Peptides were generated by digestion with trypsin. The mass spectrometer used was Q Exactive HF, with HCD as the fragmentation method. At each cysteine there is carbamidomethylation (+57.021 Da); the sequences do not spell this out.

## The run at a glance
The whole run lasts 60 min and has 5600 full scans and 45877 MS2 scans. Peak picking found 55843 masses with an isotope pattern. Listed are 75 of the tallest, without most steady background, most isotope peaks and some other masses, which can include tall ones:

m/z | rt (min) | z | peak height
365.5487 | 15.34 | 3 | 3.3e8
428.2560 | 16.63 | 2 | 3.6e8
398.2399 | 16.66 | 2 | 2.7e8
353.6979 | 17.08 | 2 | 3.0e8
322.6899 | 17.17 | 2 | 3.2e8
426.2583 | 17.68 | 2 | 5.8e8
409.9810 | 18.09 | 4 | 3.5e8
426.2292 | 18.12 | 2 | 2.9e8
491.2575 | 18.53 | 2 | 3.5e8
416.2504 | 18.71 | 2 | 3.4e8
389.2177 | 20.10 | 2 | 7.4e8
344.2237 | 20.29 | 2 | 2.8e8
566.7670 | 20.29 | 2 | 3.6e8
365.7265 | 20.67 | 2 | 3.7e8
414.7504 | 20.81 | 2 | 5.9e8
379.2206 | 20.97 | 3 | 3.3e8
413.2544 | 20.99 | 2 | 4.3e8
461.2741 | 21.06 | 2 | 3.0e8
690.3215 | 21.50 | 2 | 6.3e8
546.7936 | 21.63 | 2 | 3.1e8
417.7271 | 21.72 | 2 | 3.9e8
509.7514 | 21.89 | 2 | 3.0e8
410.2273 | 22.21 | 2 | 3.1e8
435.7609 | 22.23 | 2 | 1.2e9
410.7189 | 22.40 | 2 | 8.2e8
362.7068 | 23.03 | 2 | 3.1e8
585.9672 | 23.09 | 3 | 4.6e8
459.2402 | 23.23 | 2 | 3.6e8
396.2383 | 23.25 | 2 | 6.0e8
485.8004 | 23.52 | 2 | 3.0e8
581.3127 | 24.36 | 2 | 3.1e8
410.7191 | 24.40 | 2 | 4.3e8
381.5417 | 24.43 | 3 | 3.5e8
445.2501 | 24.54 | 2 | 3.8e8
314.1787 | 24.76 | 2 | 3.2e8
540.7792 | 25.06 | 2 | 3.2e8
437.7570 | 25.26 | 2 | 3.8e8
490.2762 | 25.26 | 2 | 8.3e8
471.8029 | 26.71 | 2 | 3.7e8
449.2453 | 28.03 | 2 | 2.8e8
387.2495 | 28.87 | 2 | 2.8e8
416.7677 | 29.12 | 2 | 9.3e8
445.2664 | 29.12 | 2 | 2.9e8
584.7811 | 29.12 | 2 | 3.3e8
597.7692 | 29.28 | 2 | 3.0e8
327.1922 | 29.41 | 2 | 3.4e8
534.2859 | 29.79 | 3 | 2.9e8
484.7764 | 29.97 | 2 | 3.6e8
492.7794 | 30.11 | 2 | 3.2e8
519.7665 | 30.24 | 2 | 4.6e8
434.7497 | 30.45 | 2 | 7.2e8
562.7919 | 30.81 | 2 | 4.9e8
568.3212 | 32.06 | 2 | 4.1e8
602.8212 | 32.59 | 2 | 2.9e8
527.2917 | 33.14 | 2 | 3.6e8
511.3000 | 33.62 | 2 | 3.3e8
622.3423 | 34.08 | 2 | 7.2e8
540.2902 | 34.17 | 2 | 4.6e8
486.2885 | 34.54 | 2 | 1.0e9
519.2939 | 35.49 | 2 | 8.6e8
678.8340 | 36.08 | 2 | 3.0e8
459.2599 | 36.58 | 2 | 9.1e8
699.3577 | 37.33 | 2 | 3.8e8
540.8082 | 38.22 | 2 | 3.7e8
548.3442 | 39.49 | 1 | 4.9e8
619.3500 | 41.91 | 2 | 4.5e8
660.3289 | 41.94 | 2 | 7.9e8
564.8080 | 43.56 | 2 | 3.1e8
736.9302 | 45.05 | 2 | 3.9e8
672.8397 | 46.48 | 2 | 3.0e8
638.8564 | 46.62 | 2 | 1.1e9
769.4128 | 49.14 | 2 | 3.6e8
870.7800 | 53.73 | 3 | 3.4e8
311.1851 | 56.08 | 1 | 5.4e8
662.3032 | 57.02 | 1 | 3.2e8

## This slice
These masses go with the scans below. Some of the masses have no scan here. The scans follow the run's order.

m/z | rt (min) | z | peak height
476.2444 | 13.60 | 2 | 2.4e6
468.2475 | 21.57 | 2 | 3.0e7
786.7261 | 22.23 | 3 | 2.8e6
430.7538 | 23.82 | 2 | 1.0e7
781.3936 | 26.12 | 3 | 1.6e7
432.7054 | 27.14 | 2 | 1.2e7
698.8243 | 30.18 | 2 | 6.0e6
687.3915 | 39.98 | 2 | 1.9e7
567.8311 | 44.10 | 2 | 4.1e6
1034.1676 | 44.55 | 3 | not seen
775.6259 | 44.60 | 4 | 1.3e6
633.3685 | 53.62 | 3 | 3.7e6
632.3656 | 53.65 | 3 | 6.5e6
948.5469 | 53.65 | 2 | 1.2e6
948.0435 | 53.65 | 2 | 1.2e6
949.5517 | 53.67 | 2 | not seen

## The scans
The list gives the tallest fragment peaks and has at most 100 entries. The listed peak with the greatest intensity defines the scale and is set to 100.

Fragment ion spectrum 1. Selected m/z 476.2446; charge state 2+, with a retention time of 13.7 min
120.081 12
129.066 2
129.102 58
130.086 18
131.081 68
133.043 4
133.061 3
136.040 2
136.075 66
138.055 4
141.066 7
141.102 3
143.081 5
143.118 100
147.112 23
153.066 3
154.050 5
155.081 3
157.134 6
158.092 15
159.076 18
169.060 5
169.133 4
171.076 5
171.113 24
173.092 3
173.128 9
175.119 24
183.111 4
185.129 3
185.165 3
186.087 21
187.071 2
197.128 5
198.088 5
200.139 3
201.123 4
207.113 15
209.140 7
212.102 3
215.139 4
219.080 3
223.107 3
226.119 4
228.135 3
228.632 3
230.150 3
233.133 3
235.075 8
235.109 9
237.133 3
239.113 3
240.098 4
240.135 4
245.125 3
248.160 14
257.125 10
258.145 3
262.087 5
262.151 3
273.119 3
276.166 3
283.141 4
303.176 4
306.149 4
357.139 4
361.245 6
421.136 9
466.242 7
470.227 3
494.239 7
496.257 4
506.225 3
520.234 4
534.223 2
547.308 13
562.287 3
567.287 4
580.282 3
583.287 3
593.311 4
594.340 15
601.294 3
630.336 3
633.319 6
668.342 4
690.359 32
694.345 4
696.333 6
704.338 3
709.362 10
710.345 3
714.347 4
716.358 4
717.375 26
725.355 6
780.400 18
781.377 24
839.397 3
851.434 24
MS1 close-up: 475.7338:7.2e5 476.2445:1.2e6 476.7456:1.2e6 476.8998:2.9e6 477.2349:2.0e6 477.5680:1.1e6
Peptide call: AVSM[Oxidation]ADITK - firm, 99%
Identified fragments: 147.112 is y1+, 248.160 is y2+, 361.245 is y3+, 547.308 is y5+, 694.345 is y6+, 781.377 is y7+, 171.113 is b2+, 258.145 is b3+, 129.102 is y1-H2O+, 130.086 is y1-NH3+, 717.375 is y7-CH4SO+, 240.135 is b3-H2O+, 143.118 is a2+, 230.150 is a3+, 421.136 is SM[Oxidation]AD internal

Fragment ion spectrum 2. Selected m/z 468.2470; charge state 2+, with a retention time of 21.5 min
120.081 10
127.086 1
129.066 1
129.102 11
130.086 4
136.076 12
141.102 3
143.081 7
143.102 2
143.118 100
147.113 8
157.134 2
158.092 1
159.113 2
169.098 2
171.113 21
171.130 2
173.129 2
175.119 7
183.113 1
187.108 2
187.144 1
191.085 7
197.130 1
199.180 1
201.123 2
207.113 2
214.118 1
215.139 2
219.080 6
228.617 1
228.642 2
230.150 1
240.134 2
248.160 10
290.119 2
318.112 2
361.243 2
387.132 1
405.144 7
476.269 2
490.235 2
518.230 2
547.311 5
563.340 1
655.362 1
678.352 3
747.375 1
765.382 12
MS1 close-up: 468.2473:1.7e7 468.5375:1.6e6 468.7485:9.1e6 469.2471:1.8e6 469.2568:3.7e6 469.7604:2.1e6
Compared with scan 1, this peptide measures about 16.00 Da lighter. Recurring here: that scan's b2+, y1+, y2+, y3+ and y5+. Shifted by that mass: scan 1's y6+ to 678.352, y7+ to 765.382.
Peptide call: AVSMADITK - firm, 99%
Identified fragments: 147.113 is y1+, 248.160 is y2+, 361.243 is y3+, 476.269 is y4+, 547.311 is y5+, 678.352 is y6+, 765.382 is y7+, 171.113 is b2+, 129.102 is y1-H2O+, 130.086 is y1-NH3+, 747.375 is y7-H2O+, 240.134 is b3-H2O+, 143.118 is a2+, 230.150 is a3+, 159.113 is VS-CO internal, 169.098 is VS-H2O internal, 187.108 is VS internal, 187.144 is IT-CO internal, 191.085 is SM-CO internal, 197.130 is IT-H2O internal, 215.139 is IT internal, 219.080 is SM internal, 290.119 is SMA internal, 318.112 is MAD internal, 405.144 is SMAD internal

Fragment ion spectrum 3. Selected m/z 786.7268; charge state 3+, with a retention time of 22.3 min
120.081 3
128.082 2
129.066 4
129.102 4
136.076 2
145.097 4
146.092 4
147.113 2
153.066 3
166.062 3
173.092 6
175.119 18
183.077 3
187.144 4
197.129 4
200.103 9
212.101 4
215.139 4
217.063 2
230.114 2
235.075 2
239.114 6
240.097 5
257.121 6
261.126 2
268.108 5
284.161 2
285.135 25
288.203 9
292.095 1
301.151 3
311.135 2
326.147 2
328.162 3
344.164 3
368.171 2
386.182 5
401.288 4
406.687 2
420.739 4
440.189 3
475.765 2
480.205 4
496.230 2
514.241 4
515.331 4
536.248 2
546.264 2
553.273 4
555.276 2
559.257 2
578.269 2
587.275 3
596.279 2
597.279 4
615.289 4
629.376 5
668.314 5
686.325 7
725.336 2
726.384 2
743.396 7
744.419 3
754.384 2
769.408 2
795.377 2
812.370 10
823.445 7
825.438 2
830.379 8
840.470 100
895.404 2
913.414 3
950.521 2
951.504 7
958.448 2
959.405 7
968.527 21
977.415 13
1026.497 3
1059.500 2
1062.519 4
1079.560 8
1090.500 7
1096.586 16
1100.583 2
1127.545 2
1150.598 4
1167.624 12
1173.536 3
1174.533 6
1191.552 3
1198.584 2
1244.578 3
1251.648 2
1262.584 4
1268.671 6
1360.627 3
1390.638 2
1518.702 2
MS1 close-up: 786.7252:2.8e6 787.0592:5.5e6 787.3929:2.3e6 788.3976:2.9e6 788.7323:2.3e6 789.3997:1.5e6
Peptide call: FHTQTAGSM[Oxidation]LTAQQPNNNIIR - firm, 99%
Identified fragments: 175.119 is y1+, 288.203 is y2+, 401.288 is y3+, 515.331 is y4+, 629.376 is y5+, 840.470 is y7+, 420.739 is y7++, 968.527 is y8+, 1096.586 is y9+, 1167.624 is y10+, 1268.671 is y11+, 285.135 is b2+, 386.182 is b3+, 514.241 is b4+, 615.289 is b5+, 686.325 is b6+, 830.379 is b8+, 977.415 is b9+, 1090.500 is b10+, 1191.552 is b11+, 596.279 is b11++, 1262.584 is b12+, 1390.638 is b13+, 1518.702 is b14+, 726.384 is y6-NH3+, 823.445 is y7-NH3+, 951.504 is y8-NH3+, 1079.560 is y9-NH3+, 1150.598 is y10-NH3+, 1251.648 is y11-NH3+, 368.171 is b3-H2O+, 496.230 is b4-H2O+, 597.279 is b5-H2O+, 668.314 is b6-H2O+, 725.336 is b7-H2O+, 812.370 is b8-H2O+, 406.687 is b8-H2O++, 959.405 is b9-H2O+, 480.205 is b9-H2O++, 1026.497 is b10-CH4SO+, 1127.545 is b11-CH4SO+, 1173.536 is b11-H2O+, 587.275 is b11-H2O++, 1198.584 is b12-CH4SO+, 1244.578 is b12-H2O+, 913.414 is b17-H2O++, 129.066 is AG internal, 145.097 is TA-CO internal, 173.092 is TA internal, 187.144 is LT-CO internal, 197.129 is LT-H2O internal, 200.103 is AQ internal, 215.139 is LT internal, 217.063 is SM[Oxidation]-H2O internal, 230.114 is TQ internal, 235.075 is SM[Oxidation] internal, 239.114 is HT internal, 261.126 is M[Oxidation]L internal, 292.095 is GSM[Oxidation] internal, 301.151 is QTA internal, 326.147 is PNN internal, 328.162 is AQQ internal, 440.189 is PNNN internal, 553.273 is PNNNI internal, 120.081 is imm. F

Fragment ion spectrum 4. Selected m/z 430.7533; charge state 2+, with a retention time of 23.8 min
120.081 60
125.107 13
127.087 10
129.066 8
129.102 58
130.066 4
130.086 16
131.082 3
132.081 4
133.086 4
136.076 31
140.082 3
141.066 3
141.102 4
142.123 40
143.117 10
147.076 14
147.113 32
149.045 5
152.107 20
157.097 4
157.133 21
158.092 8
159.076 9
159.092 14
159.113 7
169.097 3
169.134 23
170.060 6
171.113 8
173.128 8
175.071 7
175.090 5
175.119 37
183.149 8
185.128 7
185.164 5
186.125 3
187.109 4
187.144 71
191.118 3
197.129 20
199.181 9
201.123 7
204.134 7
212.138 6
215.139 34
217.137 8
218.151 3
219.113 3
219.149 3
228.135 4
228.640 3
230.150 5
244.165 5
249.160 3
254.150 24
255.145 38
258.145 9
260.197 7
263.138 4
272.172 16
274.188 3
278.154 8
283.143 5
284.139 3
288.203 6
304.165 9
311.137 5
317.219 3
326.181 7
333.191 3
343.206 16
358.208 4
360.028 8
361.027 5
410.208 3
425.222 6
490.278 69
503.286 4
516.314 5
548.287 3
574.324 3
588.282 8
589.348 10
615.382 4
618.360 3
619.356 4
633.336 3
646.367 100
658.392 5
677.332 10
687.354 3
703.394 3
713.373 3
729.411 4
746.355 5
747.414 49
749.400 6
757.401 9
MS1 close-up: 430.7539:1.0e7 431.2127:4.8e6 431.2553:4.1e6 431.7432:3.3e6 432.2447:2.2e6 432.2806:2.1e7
Peptide call: no reliable match

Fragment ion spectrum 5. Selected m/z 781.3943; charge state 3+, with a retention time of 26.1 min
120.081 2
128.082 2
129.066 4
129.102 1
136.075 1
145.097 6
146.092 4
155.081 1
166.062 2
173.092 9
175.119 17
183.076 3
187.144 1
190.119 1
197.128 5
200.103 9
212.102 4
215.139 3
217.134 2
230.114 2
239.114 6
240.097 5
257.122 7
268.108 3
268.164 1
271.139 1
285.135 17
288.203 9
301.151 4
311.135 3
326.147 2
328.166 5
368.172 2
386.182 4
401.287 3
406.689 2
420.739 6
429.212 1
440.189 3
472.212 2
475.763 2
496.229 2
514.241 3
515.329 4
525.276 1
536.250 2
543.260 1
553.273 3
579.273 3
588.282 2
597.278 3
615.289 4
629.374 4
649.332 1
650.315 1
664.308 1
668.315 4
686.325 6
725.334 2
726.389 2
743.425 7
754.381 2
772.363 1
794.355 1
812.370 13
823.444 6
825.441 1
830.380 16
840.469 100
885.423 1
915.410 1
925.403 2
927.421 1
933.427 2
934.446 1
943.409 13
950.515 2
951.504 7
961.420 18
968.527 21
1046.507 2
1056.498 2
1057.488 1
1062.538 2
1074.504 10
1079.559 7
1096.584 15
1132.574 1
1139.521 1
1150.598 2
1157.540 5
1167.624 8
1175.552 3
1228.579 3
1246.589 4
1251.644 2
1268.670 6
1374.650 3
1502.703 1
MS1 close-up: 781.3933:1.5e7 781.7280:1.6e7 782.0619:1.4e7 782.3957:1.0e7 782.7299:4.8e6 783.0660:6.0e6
Against scan 3, this peptide measures about 16.00 Da lighter. Recurring here: scan 3's y4+, y5+, y7+, y7++, y8+, y9+, y10+ and y11+. Shifted by that mass, divided by the ion's charge: scan 3's b9+ to 961.420, b10+ to 1074.504, b11+ to 1175.552, b11++ to 588.282, b12+ to 1246.589.
Peptide call: FHTQTAGSMLTAQQPNNNIIR - firm, 99%
Identified fragments: 175.119 is y1+, 288.203 is y2+, 401.287 is y3+, 515.329 is y4+, 629.374 is y5+, 840.469 is y7+, 420.739 is y7++, 968.527 is y8+, 1096.584 is y9+, 1167.624 is y10+, 1268.670 is y11+, 285.135 is b2+, 386.182 is b3+, 514.241 is b4+, 615.289 is b5+, 686.325 is b6+, 830.380 is b8+, 961.420 is b9+, 1074.504 is b10+, 1175.552 is b11+, 588.282 is b11++, 1246.589 is b12+, 1374.650 is b13+, 1502.703 is b14+, 726.389 is y6-NH3+, 823.444 is y7-NH3+, 951.504 is y8-NH3+, 1079.559 is y9-NH3+, 1150.598 is y10-NH3+, 1251.644 is y11-NH3+, 368.172 is b3-H2O+, 496.229 is b4-H2O+, 597.278 is b5-H2O+, 668.315 is b6-H2O+, 725.334 is b7-H2O+, 812.370 is b8-H2O+, 406.689 is b8-H2O++, 943.409 is b9-H2O+, 472.212 is b9-H2O++, 1056.498 is b10-H2O+, 1157.540 is b11-H2O+, 579.273 is b11-H2O++, 1228.579 is b12-H2O+, 933.427 is a9+, 1046.507 is a10+, 129.066 is AG internal, 145.097 is TA-CO internal, 155.081 is TA-H2O internal, 173.092 is TA internal, 187.144 is LT-CO internal, 197.128 is LT-H2O internal, 200.103 is AQ internal, 212.102 is PN internal, 215.139 is LT internal, 230.114 is TQ internal, 239.114 is HT internal, 301.151 is QTA internal, 326.147 is PNN internal, 429.212 is TAQQ internal, 440.189 is PNNN internal, 553.273 is PNNNI internal, 120.081 is imm. F

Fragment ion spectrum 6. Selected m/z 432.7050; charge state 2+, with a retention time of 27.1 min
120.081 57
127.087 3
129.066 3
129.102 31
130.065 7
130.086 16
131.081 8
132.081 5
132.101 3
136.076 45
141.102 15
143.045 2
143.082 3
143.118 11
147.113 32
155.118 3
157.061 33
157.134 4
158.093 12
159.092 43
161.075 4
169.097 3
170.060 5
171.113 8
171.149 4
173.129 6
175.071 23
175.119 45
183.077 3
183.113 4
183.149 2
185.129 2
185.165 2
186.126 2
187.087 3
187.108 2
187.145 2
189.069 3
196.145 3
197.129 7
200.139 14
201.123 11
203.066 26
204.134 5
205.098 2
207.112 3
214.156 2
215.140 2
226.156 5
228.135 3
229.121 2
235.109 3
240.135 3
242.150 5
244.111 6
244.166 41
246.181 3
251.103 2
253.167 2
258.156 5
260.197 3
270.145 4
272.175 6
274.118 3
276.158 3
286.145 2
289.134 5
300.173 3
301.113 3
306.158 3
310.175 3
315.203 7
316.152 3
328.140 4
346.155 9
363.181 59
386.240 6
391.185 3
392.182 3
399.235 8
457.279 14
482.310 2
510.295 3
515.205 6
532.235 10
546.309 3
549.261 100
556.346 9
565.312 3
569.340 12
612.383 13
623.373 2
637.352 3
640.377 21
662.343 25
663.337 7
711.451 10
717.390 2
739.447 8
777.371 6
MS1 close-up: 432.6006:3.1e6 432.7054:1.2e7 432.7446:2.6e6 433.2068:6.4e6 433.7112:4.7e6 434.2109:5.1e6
Peptide call: SDIWGMR - firm, 99%
Identified fragments: 175.119 is y1+, 306.158 is y2+, 363.181 is y3+, 549.261 is y4+, 662.343 is y5+, 777.371 is y6+, 203.066 is b2+, 316.152 is b3+, 158.093 is y1-NH3+, 289.134 is y2-NH3+, 346.155 is y3-NH3+, 532.235 is y4-NH3+, 175.071 is a2+, 159.092 is imm. W

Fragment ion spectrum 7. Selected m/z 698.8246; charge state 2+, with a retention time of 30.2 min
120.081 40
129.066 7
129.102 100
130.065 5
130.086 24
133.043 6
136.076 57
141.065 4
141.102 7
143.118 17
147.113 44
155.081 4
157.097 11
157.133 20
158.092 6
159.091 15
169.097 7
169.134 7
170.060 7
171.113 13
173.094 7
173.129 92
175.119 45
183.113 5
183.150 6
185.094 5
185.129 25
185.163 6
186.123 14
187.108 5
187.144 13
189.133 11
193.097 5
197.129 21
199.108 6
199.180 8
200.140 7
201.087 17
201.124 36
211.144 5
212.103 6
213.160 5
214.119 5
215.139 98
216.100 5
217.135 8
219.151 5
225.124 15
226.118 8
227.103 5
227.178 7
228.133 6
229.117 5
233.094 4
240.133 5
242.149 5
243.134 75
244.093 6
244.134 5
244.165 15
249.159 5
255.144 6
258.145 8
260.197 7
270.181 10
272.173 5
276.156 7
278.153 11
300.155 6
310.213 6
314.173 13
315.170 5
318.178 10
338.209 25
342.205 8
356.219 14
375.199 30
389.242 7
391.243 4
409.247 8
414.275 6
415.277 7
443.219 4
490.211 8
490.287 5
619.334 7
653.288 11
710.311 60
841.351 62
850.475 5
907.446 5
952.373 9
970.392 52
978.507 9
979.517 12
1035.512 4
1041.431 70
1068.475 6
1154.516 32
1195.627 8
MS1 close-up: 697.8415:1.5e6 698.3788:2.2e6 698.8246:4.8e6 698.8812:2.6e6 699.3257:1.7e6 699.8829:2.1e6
Peptide call: ELLAEMGYDAER - firm, 99%
Identified fragments: 175.119 is y1+, 375.199 is y3+, 653.288 is y5+, 710.311 is y6+, 841.351 is y7+, 970.392 is y8+, 1041.431 is y9+, 1154.516 is y10+, 243.134 is b2+, 356.219 is b3+, 158.092 is y1-NH3+, 225.124 is b2-H2O+, 338.209 is b3-H2O+, 409.247 is b4-H2O+, 215.139 is a2+, 157.133 is LA-CO internal, 173.094 is AE-CO internal, 185.129 is LA internal, 199.180 is LL-CO internal, 201.087 is AE internal, 227.178 is LL internal, 314.173 is LAE internal, 136.076 is imm. Y

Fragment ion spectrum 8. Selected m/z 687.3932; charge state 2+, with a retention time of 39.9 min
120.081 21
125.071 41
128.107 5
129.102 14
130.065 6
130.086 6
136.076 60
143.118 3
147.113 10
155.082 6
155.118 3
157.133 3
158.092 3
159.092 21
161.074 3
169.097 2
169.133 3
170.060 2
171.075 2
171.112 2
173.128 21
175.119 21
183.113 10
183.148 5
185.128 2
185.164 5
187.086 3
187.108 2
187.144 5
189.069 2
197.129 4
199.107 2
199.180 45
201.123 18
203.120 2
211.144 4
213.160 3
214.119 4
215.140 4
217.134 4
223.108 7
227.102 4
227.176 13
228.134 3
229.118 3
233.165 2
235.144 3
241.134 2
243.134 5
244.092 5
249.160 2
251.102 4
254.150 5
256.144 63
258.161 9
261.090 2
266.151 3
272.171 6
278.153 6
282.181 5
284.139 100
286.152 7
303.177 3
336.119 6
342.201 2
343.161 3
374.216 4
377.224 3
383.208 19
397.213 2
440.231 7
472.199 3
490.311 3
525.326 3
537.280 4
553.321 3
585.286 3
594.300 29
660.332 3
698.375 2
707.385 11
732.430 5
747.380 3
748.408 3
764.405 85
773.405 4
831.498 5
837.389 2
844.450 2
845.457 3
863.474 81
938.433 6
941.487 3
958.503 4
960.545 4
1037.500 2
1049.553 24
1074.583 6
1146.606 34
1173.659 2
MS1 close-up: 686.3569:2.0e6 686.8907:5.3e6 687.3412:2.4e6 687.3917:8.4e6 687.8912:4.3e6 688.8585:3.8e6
Peptide call: VTVNEVELLVMK - good, 90%
Identified fragments: 147.113 is y1+, 278.153 is y2+, 377.224 is y3+, 490.311 is y4+, 732.430 is y6+, 831.498 is y7+, 960.545 is y8+, 1074.583 is y9+, 1173.659 is y10+, 201.123 is b2+, 129.102 is y1-H2O+, 130.086 is y1-NH3+, 183.113 is b2-H2O+, 282.181 is b3-H2O+, 397.213 is b4-NH3+, 173.128 is a2+

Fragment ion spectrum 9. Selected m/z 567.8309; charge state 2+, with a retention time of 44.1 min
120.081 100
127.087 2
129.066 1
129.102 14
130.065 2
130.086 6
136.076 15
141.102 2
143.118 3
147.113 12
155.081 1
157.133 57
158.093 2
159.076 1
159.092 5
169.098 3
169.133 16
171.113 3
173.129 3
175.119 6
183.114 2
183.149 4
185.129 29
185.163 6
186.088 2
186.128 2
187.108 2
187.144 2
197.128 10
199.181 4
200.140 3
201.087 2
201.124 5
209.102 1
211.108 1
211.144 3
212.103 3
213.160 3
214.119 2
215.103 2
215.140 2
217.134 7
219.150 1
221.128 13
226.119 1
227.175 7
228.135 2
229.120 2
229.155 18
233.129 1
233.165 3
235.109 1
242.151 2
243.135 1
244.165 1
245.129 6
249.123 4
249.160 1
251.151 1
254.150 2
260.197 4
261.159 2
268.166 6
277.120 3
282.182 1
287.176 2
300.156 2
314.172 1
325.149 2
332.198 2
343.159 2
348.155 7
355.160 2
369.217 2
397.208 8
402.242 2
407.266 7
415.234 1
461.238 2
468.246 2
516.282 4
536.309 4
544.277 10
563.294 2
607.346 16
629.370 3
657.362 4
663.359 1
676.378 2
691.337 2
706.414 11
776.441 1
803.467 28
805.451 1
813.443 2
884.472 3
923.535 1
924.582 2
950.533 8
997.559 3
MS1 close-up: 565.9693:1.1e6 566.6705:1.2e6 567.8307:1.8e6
Peptide call: AIFPVAEFLK - firm, 99%
Identified fragments: 147.113 is y1+, 260.197 is y2+, 407.266 is y3+, 536.309 is y4+, 607.346 is y5+, 706.414 is y6+, 803.467 is y7+, 950.533 is y8+, 185.129 is b2+, 332.198 is b3+, 129.102 is y1-H2O+, 130.086 is y1-NH3+, 157.133 is a2+, 143.118 is VA-CO internal, 169.133 is PV-CO internal, 171.113 is VA internal, 197.128 is PV internal, 201.087 is AE internal, 217.134 is FP-CO internal, 233.165 is IF-CO internal, 245.129 is FP internal, 261.159 is IF internal, 268.166 is PVA internal, 277.120 is EF internal, 300.156 is VAE internal, 348.155 is AEF internal, 397.208 is PVAE internal, 415.234 is FPVA internal, 461.238 is AEFL internal, 544.277 is PVAEF internal, 657.362 is PVAEFL internal, 120.081 is imm. F
Probable co-eluting peptide: TFEVNILAHIWTTR/3 at m/z 567.64, with 175.119 is y1+, 249.123 is b2+, 563.294 is y4+, 676.378 is y5+, 813.443 is y6+, 884.472 is y7+, 997.559 is y8+

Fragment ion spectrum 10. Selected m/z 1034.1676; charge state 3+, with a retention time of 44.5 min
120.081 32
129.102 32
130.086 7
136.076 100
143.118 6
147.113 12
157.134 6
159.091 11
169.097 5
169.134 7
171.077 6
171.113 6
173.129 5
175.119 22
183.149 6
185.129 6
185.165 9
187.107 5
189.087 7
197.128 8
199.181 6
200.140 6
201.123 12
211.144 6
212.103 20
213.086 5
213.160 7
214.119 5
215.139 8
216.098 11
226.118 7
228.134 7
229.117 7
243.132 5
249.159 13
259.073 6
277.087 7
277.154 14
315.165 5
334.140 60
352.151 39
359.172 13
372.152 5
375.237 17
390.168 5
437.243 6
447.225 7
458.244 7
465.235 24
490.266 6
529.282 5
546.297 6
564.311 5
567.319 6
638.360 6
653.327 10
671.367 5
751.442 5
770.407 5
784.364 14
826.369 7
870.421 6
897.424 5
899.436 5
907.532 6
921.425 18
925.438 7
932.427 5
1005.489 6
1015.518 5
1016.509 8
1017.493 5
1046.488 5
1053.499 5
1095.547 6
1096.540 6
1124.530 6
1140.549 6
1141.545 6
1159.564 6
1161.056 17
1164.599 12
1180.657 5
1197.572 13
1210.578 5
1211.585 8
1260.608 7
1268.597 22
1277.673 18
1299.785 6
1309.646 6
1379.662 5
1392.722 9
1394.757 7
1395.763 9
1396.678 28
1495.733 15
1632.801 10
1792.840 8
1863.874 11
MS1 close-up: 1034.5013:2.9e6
Peptide call: STYLVNTPNFVACHVQAYLHMYDVTR picked at isotope +1 - firm, 98%
Identified fragments: 175.119 is y1+, 375.237 is y3+, 490.266 is y4+, 653.327 is y5+, 784.364 is y6+, 921.425 is y7+, 1197.572 is y9+, 1268.597 is y10+, 1396.678 is y11+, 1495.733 is y12+, 1632.801 is y13+, 1792.840 is y14+, 1863.874 is y15+, 932.427 is y15++, 1161.056 is y19++, 1211.585 is y20++, 189.087 is b2+, 352.151 is b3+, 465.235 is b4+, 564.311 is b5+, 1016.509 is y8-H2O+, 1017.493 is y8-NH3+, 1379.662 is y11-NH3+, 1046.488 is y17-H2O++, 171.077 is b2-H2O+, 334.140 is b3-H2O+, 447.225 is b4-H2O+, 546.297 is b5-H2O+, 437.243 is a4+, 143.118 is VA-CO internal, 171.113 is VA internal, 173.129 is VT-CO internal, 185.165 is LV-CO internal, 200.140 is VQ-CO internal, 201.123 is VT internal, 212.103 is PN internal, 213.160 is LV internal, 214.119 is VN internal, 216.098 is NT internal, 228.134 is VQ internal, 249.159 is YL-CO internal, 277.154 is YL internal, 315.165 is VNT internal, 359.172 is PNF internal, 458.244 is PNFV internal, 529.282 is PNFVA internal, 120.081 is imm. F, 136.076 is imm. Y

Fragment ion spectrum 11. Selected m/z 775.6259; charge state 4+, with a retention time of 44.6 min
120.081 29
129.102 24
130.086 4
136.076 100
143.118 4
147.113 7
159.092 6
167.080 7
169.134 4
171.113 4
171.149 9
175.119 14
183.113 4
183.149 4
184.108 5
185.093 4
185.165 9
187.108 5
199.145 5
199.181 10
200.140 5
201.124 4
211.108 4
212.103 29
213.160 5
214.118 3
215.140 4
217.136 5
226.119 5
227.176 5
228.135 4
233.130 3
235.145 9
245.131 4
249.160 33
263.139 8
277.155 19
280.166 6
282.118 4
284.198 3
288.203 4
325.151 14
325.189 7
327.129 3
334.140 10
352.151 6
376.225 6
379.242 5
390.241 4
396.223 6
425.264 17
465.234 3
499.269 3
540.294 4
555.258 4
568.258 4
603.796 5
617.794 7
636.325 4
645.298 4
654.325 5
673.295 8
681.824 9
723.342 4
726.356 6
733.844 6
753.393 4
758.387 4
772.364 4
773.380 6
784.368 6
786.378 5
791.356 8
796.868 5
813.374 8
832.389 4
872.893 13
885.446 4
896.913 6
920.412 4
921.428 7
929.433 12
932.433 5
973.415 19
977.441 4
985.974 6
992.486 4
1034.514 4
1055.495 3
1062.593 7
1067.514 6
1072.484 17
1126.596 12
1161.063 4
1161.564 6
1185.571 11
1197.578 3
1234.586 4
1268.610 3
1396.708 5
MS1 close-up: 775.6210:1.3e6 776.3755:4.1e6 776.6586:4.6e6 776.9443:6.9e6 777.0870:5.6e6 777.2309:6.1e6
Peptide call: STYLVNTPNFVACHVQAYLHMYDVTR - good, 90%
Identified fragments: 175.119 is y1+, 784.368 is y6+, 921.428 is y7+, 1034.514 is y8+, 1197.578 is y9+, 1268.610 is y10+, 896.913 is y14++, 932.433 is y15++, 1055.495 is y17++, 1161.063 is y19++, 352.151 is b3+, 465.234 is b4+, 334.140 is b3-H2O+, 376.225 is YLV internal, 120.081 is imm. F, 136.076 is imm. Y, 1161.564 is y19++ 13C

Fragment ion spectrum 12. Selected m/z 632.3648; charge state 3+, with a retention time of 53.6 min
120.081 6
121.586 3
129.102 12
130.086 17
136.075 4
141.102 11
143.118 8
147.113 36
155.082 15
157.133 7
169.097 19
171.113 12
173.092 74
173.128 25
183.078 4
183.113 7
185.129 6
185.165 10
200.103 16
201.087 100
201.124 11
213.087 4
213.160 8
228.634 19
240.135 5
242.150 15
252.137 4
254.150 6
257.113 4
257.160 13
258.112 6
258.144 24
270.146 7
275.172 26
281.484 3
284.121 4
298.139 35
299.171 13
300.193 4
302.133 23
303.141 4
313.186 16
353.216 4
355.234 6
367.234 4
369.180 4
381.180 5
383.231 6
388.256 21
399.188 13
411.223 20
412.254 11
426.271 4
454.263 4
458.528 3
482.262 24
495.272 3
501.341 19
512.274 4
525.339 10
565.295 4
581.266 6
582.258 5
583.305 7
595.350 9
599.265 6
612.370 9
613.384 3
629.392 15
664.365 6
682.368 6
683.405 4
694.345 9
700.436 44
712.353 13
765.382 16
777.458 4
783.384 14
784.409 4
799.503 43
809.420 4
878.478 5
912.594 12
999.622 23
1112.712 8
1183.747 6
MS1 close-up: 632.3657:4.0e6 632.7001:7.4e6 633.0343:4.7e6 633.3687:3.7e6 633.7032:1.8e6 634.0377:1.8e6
Peptide call: AETPAEIAISIVAQLIQK - firm, 99%
Identified fragments: 147.113 is y1+, 275.172 is y2+, 388.256 is y3+, 501.341 is y4+, 629.392 is y5+, 700.436 is y6+, 799.503 is y7+, 912.594 is y8+, 999.622 is y9+, 1112.712 is y10+, 1183.747 is y11+, 201.087 is b2+, 302.133 is b3+, 399.188 is b4+, 599.265 is b6+, 712.353 is b7+, 783.384 is b8+, 129.102 is y1-H2O+, 130.086 is y1-NH3+, 257.160 is y2-H2O+, 258.144 is y2-NH3+, 612.370 is y5-NH3+, 683.405 is y6-NH3+, 183.078 is b2-H2O+, 284.121 is b3-H2O+, 381.180 is b4-H2O+, 694.345 is b7-H2O+, 765.382 is b8-H2O+, 173.092 is a2+, 141.102 is PA-CO internal, 143.118 is VA-CO internal, 157.133 is IA-CO internal, 169.097 is PA internal, 171.113 is VA internal, 173.128 is IS-CO internal, 183.113 is IS-H2O internal, 185.129 is IA internal, 185.165 is IV-CO internal, 200.103 is AQ internal, 201.124 is IS internal, 213.160 is IV internal, 242.150 is QL internal, 252.137 is TPA-H2O internal, 270.146 is TPA internal, 298.139 is PAE internal, 299.171 is VAQ internal, 300.193 is SIV internal, 313.186 is AQL internal, 355.234 is QLI internal, 411.223 is PAEI internal, 412.254 is IVAQ internal, 426.271 is AQLI internal, 482.262 is PAEIA internal

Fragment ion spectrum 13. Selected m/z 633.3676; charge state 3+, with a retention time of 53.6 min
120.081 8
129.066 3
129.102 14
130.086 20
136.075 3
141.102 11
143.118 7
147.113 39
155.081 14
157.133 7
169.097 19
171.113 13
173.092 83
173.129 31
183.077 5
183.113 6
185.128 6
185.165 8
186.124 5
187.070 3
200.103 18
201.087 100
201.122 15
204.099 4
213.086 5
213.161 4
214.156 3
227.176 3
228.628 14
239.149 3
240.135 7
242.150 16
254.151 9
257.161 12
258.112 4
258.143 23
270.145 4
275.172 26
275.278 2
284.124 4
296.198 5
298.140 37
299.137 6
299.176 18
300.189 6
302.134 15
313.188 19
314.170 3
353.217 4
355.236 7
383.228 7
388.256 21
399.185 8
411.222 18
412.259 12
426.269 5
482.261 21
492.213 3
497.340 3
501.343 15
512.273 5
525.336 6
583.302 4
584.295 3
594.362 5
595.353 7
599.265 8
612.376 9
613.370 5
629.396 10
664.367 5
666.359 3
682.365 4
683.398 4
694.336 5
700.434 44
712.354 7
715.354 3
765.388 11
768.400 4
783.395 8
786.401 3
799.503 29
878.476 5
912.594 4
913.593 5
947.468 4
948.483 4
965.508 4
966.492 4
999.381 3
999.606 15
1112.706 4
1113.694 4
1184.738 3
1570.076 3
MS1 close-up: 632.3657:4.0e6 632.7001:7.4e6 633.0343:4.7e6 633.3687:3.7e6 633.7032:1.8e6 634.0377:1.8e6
Peptide call: AETPAEIAISIVAQLIQK picked at isotope +3 - firm, 99%
Identified fragments: 147.113 is y1+, 275.172 is y2+, 388.256 is y3+, 501.343 is y4+, 629.396 is y5+, 700.434 is y6+, 799.503 is y7+, 912.594 is y8+, 999.606 is y9+, 1112.706 is y10+, 201.087 is b2+, 302.134 is b3+, 399.185 is b4+, 599.265 is b6+, 712.354 is b7+, 783.395 is b8+, 129.102 is y1-H2O+, 130.086 is y1-NH3+, 257.161 is y2-H2O+, 258.143 is y2-NH3+, 612.376 is y5-NH3+, 683.398 is y6-NH3+, 183.077 is b2-H2O+, 284.124 is b3-H2O+, 694.336 is b7-H2O+, 765.388 is b8-H2O+, 878.476 is b9-H2O+, 965.508 is b10-H2O+, 173.092 is a2+, 141.102 is PA-CO internal, 143.118 is VA-CO internal, 157.133 is IA-CO internal, 169.097 is PA internal, 171.113 is VA internal, 173.129 is IS-CO internal, 183.113 is IS-H2O internal, 185.128 is IA internal, 185.165 is IV-CO internal, 200.103 is AQ internal, 201.122 is IS internal, 213.161 is IV internal, 214.156 is QL-CO internal, 227.176 is LI internal, 242.150 is QL internal, 270.145 is TPA internal, 298.140 is PAE internal, 300.189 is SIV internal, 313.188 is AQL internal, 314.170 is AEI internal, 355.236 is QLI internal, 411.222 is PAEI internal, 426.269 is AQLI internal, 482.261 is PAEIA internal, 913.593 is y8+ 13C

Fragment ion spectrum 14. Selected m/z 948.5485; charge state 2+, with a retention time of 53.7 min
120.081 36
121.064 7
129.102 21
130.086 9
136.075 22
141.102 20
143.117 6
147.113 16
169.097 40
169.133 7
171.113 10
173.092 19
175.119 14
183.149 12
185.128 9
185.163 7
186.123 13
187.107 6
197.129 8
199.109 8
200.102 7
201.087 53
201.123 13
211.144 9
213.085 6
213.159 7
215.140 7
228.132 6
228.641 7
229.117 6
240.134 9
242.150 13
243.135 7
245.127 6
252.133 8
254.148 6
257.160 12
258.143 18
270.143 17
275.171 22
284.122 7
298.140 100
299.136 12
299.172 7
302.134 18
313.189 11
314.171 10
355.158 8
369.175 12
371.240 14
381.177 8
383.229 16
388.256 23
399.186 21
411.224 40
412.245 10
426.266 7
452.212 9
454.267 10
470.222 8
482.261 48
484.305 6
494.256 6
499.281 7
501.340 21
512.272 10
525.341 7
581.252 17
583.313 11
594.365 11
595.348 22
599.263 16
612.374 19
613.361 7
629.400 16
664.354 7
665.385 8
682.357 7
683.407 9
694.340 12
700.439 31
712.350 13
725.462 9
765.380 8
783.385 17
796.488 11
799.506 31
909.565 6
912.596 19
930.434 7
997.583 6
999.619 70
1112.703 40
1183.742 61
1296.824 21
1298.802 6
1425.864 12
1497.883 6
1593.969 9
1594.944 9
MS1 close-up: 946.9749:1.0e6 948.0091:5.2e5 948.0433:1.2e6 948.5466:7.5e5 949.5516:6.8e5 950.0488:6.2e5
Peptide call: AETPAEIAISIVAQLIQK picked at isotope +1 - firm, 99%
Identified fragments: 147.113 is y1+, 275.171 is y2+, 388.256 is y3+, 501.340 is y4+, 629.400 is y5+, 700.439 is y6+, 799.506 is y7+, 912.596 is y8+, 999.619 is y9+, 1112.703 is y10+, 1183.742 is y11+, 1296.824 is y12+, 1425.864 is y13+, 1593.969 is y15+, 201.087 is b2+, 302.134 is b3+, 399.186 is b4+, 470.222 is b5+, 599.263 is b6+, 712.350 is b7+, 783.385 is b8+, 129.102 is y1-H2O+, 130.086 is y1-NH3+, 257.160 is y2-H2O+, 258.143 is y2-NH3+, 612.374 is y5-NH3+, 683.407 is y6-NH3+, 284.122 is b3-H2O+, 381.177 is b4-H2O+, 452.212 is b5-H2O+, 581.252 is b6-H2O+, 694.340 is b7-H2O+, 765.380 is b8-H2O+, 173.092 is a2+, 141.102 is PA-CO internal, 143.117 is VA-CO internal, 169.097 is PA internal, 171.113 is VA internal, 185.128 is IA internal, 185.163 is IV-CO internal, 199.109 is TP internal, 200.102 is AQ internal, 201.123 is IS internal, 213.159 is IV internal, 215.140 is EI-CO internal, 242.150 is QL internal, 243.135 is EI internal, 252.133 is TPA-H2O internal, 270.143 is TPA internal, 298.140 is PAE internal, 299.172 is VAQ internal, 313.189 is AQL internal, 314.171 is AEI internal, 411.224 is PAEI internal, 482.261 is PAEIA internal, 595.348 is PAEIAI internal

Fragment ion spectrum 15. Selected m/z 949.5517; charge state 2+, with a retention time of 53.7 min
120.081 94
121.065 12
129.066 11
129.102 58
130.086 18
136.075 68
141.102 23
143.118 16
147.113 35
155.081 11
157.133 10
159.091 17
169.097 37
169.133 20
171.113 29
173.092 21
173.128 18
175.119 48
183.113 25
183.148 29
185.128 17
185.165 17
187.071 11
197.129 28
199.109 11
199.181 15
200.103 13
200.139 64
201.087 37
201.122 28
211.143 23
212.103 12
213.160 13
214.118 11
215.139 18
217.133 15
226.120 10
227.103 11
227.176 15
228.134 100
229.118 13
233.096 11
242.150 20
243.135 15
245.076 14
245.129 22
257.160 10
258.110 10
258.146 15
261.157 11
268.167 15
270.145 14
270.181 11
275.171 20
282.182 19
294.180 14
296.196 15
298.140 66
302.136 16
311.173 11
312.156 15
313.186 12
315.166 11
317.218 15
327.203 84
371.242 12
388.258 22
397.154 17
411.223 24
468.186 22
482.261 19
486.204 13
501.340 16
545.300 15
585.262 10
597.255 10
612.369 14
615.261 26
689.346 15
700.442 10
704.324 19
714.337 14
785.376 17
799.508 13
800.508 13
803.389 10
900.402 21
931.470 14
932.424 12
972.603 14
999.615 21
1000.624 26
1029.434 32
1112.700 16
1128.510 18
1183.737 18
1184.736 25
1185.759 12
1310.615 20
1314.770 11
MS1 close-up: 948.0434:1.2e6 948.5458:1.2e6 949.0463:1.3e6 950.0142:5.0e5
Peptide call: AETPAEIAISIVAQLIQK picked at isotope +3 - good, 90%
Identified fragments: 147.113 is y1+, 275.171 is y2+, 388.258 is y3+, 501.340 is y4+, 700.442 is y6+, 799.508 is y7+, 999.615 is y9+, 1112.700 is y10+, 1183.737 is y11+, 201.087 is b2+, 302.136 is b3+, 129.102 is y1-H2O+, 130.086 is y1-NH3+, 257.160 is y2-H2O+, 258.146 is y2-NH3+, 612.369 is y5-NH3+, 173.092 is a2+, 800.508 is y7+ 13C, 1000.624 is y9+ 13C, 1184.736 is y11+ 13C

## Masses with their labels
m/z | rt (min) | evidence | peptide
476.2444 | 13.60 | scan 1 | AVSM[Oxidation]ADITK
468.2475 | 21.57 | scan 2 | AVSMADITK
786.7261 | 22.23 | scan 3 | FHTQTAGSM[Oxidation]LTAQQPNNNIIR
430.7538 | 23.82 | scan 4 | unassigned
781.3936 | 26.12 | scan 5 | FHTQTAGSMLTAQQPNNNIIR
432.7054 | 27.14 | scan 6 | SDIWGMR
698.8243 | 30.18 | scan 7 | ELLAEMGYDAER
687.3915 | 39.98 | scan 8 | VTVNEVELLVMK
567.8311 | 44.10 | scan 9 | AIFPVAEFLK
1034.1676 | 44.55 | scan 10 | STYLVNTPNFVACHVQAYLHMYDVTR picked at isotope +1
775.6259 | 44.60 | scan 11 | STYLVNTPNFVACHVQAYLHMYDVTR
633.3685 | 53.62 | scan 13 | AETPAEIAISIVAQLIQK picked at isotope +3
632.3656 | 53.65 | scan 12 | AETPAEIAISIVAQLIQK
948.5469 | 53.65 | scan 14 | AETPAEIAISIVAQLIQK picked at isotope +1
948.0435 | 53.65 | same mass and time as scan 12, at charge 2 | AETPAEIAISIVAQLIQK
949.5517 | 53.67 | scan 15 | AETPAEIAISIVAQLIQK picked at isotope +3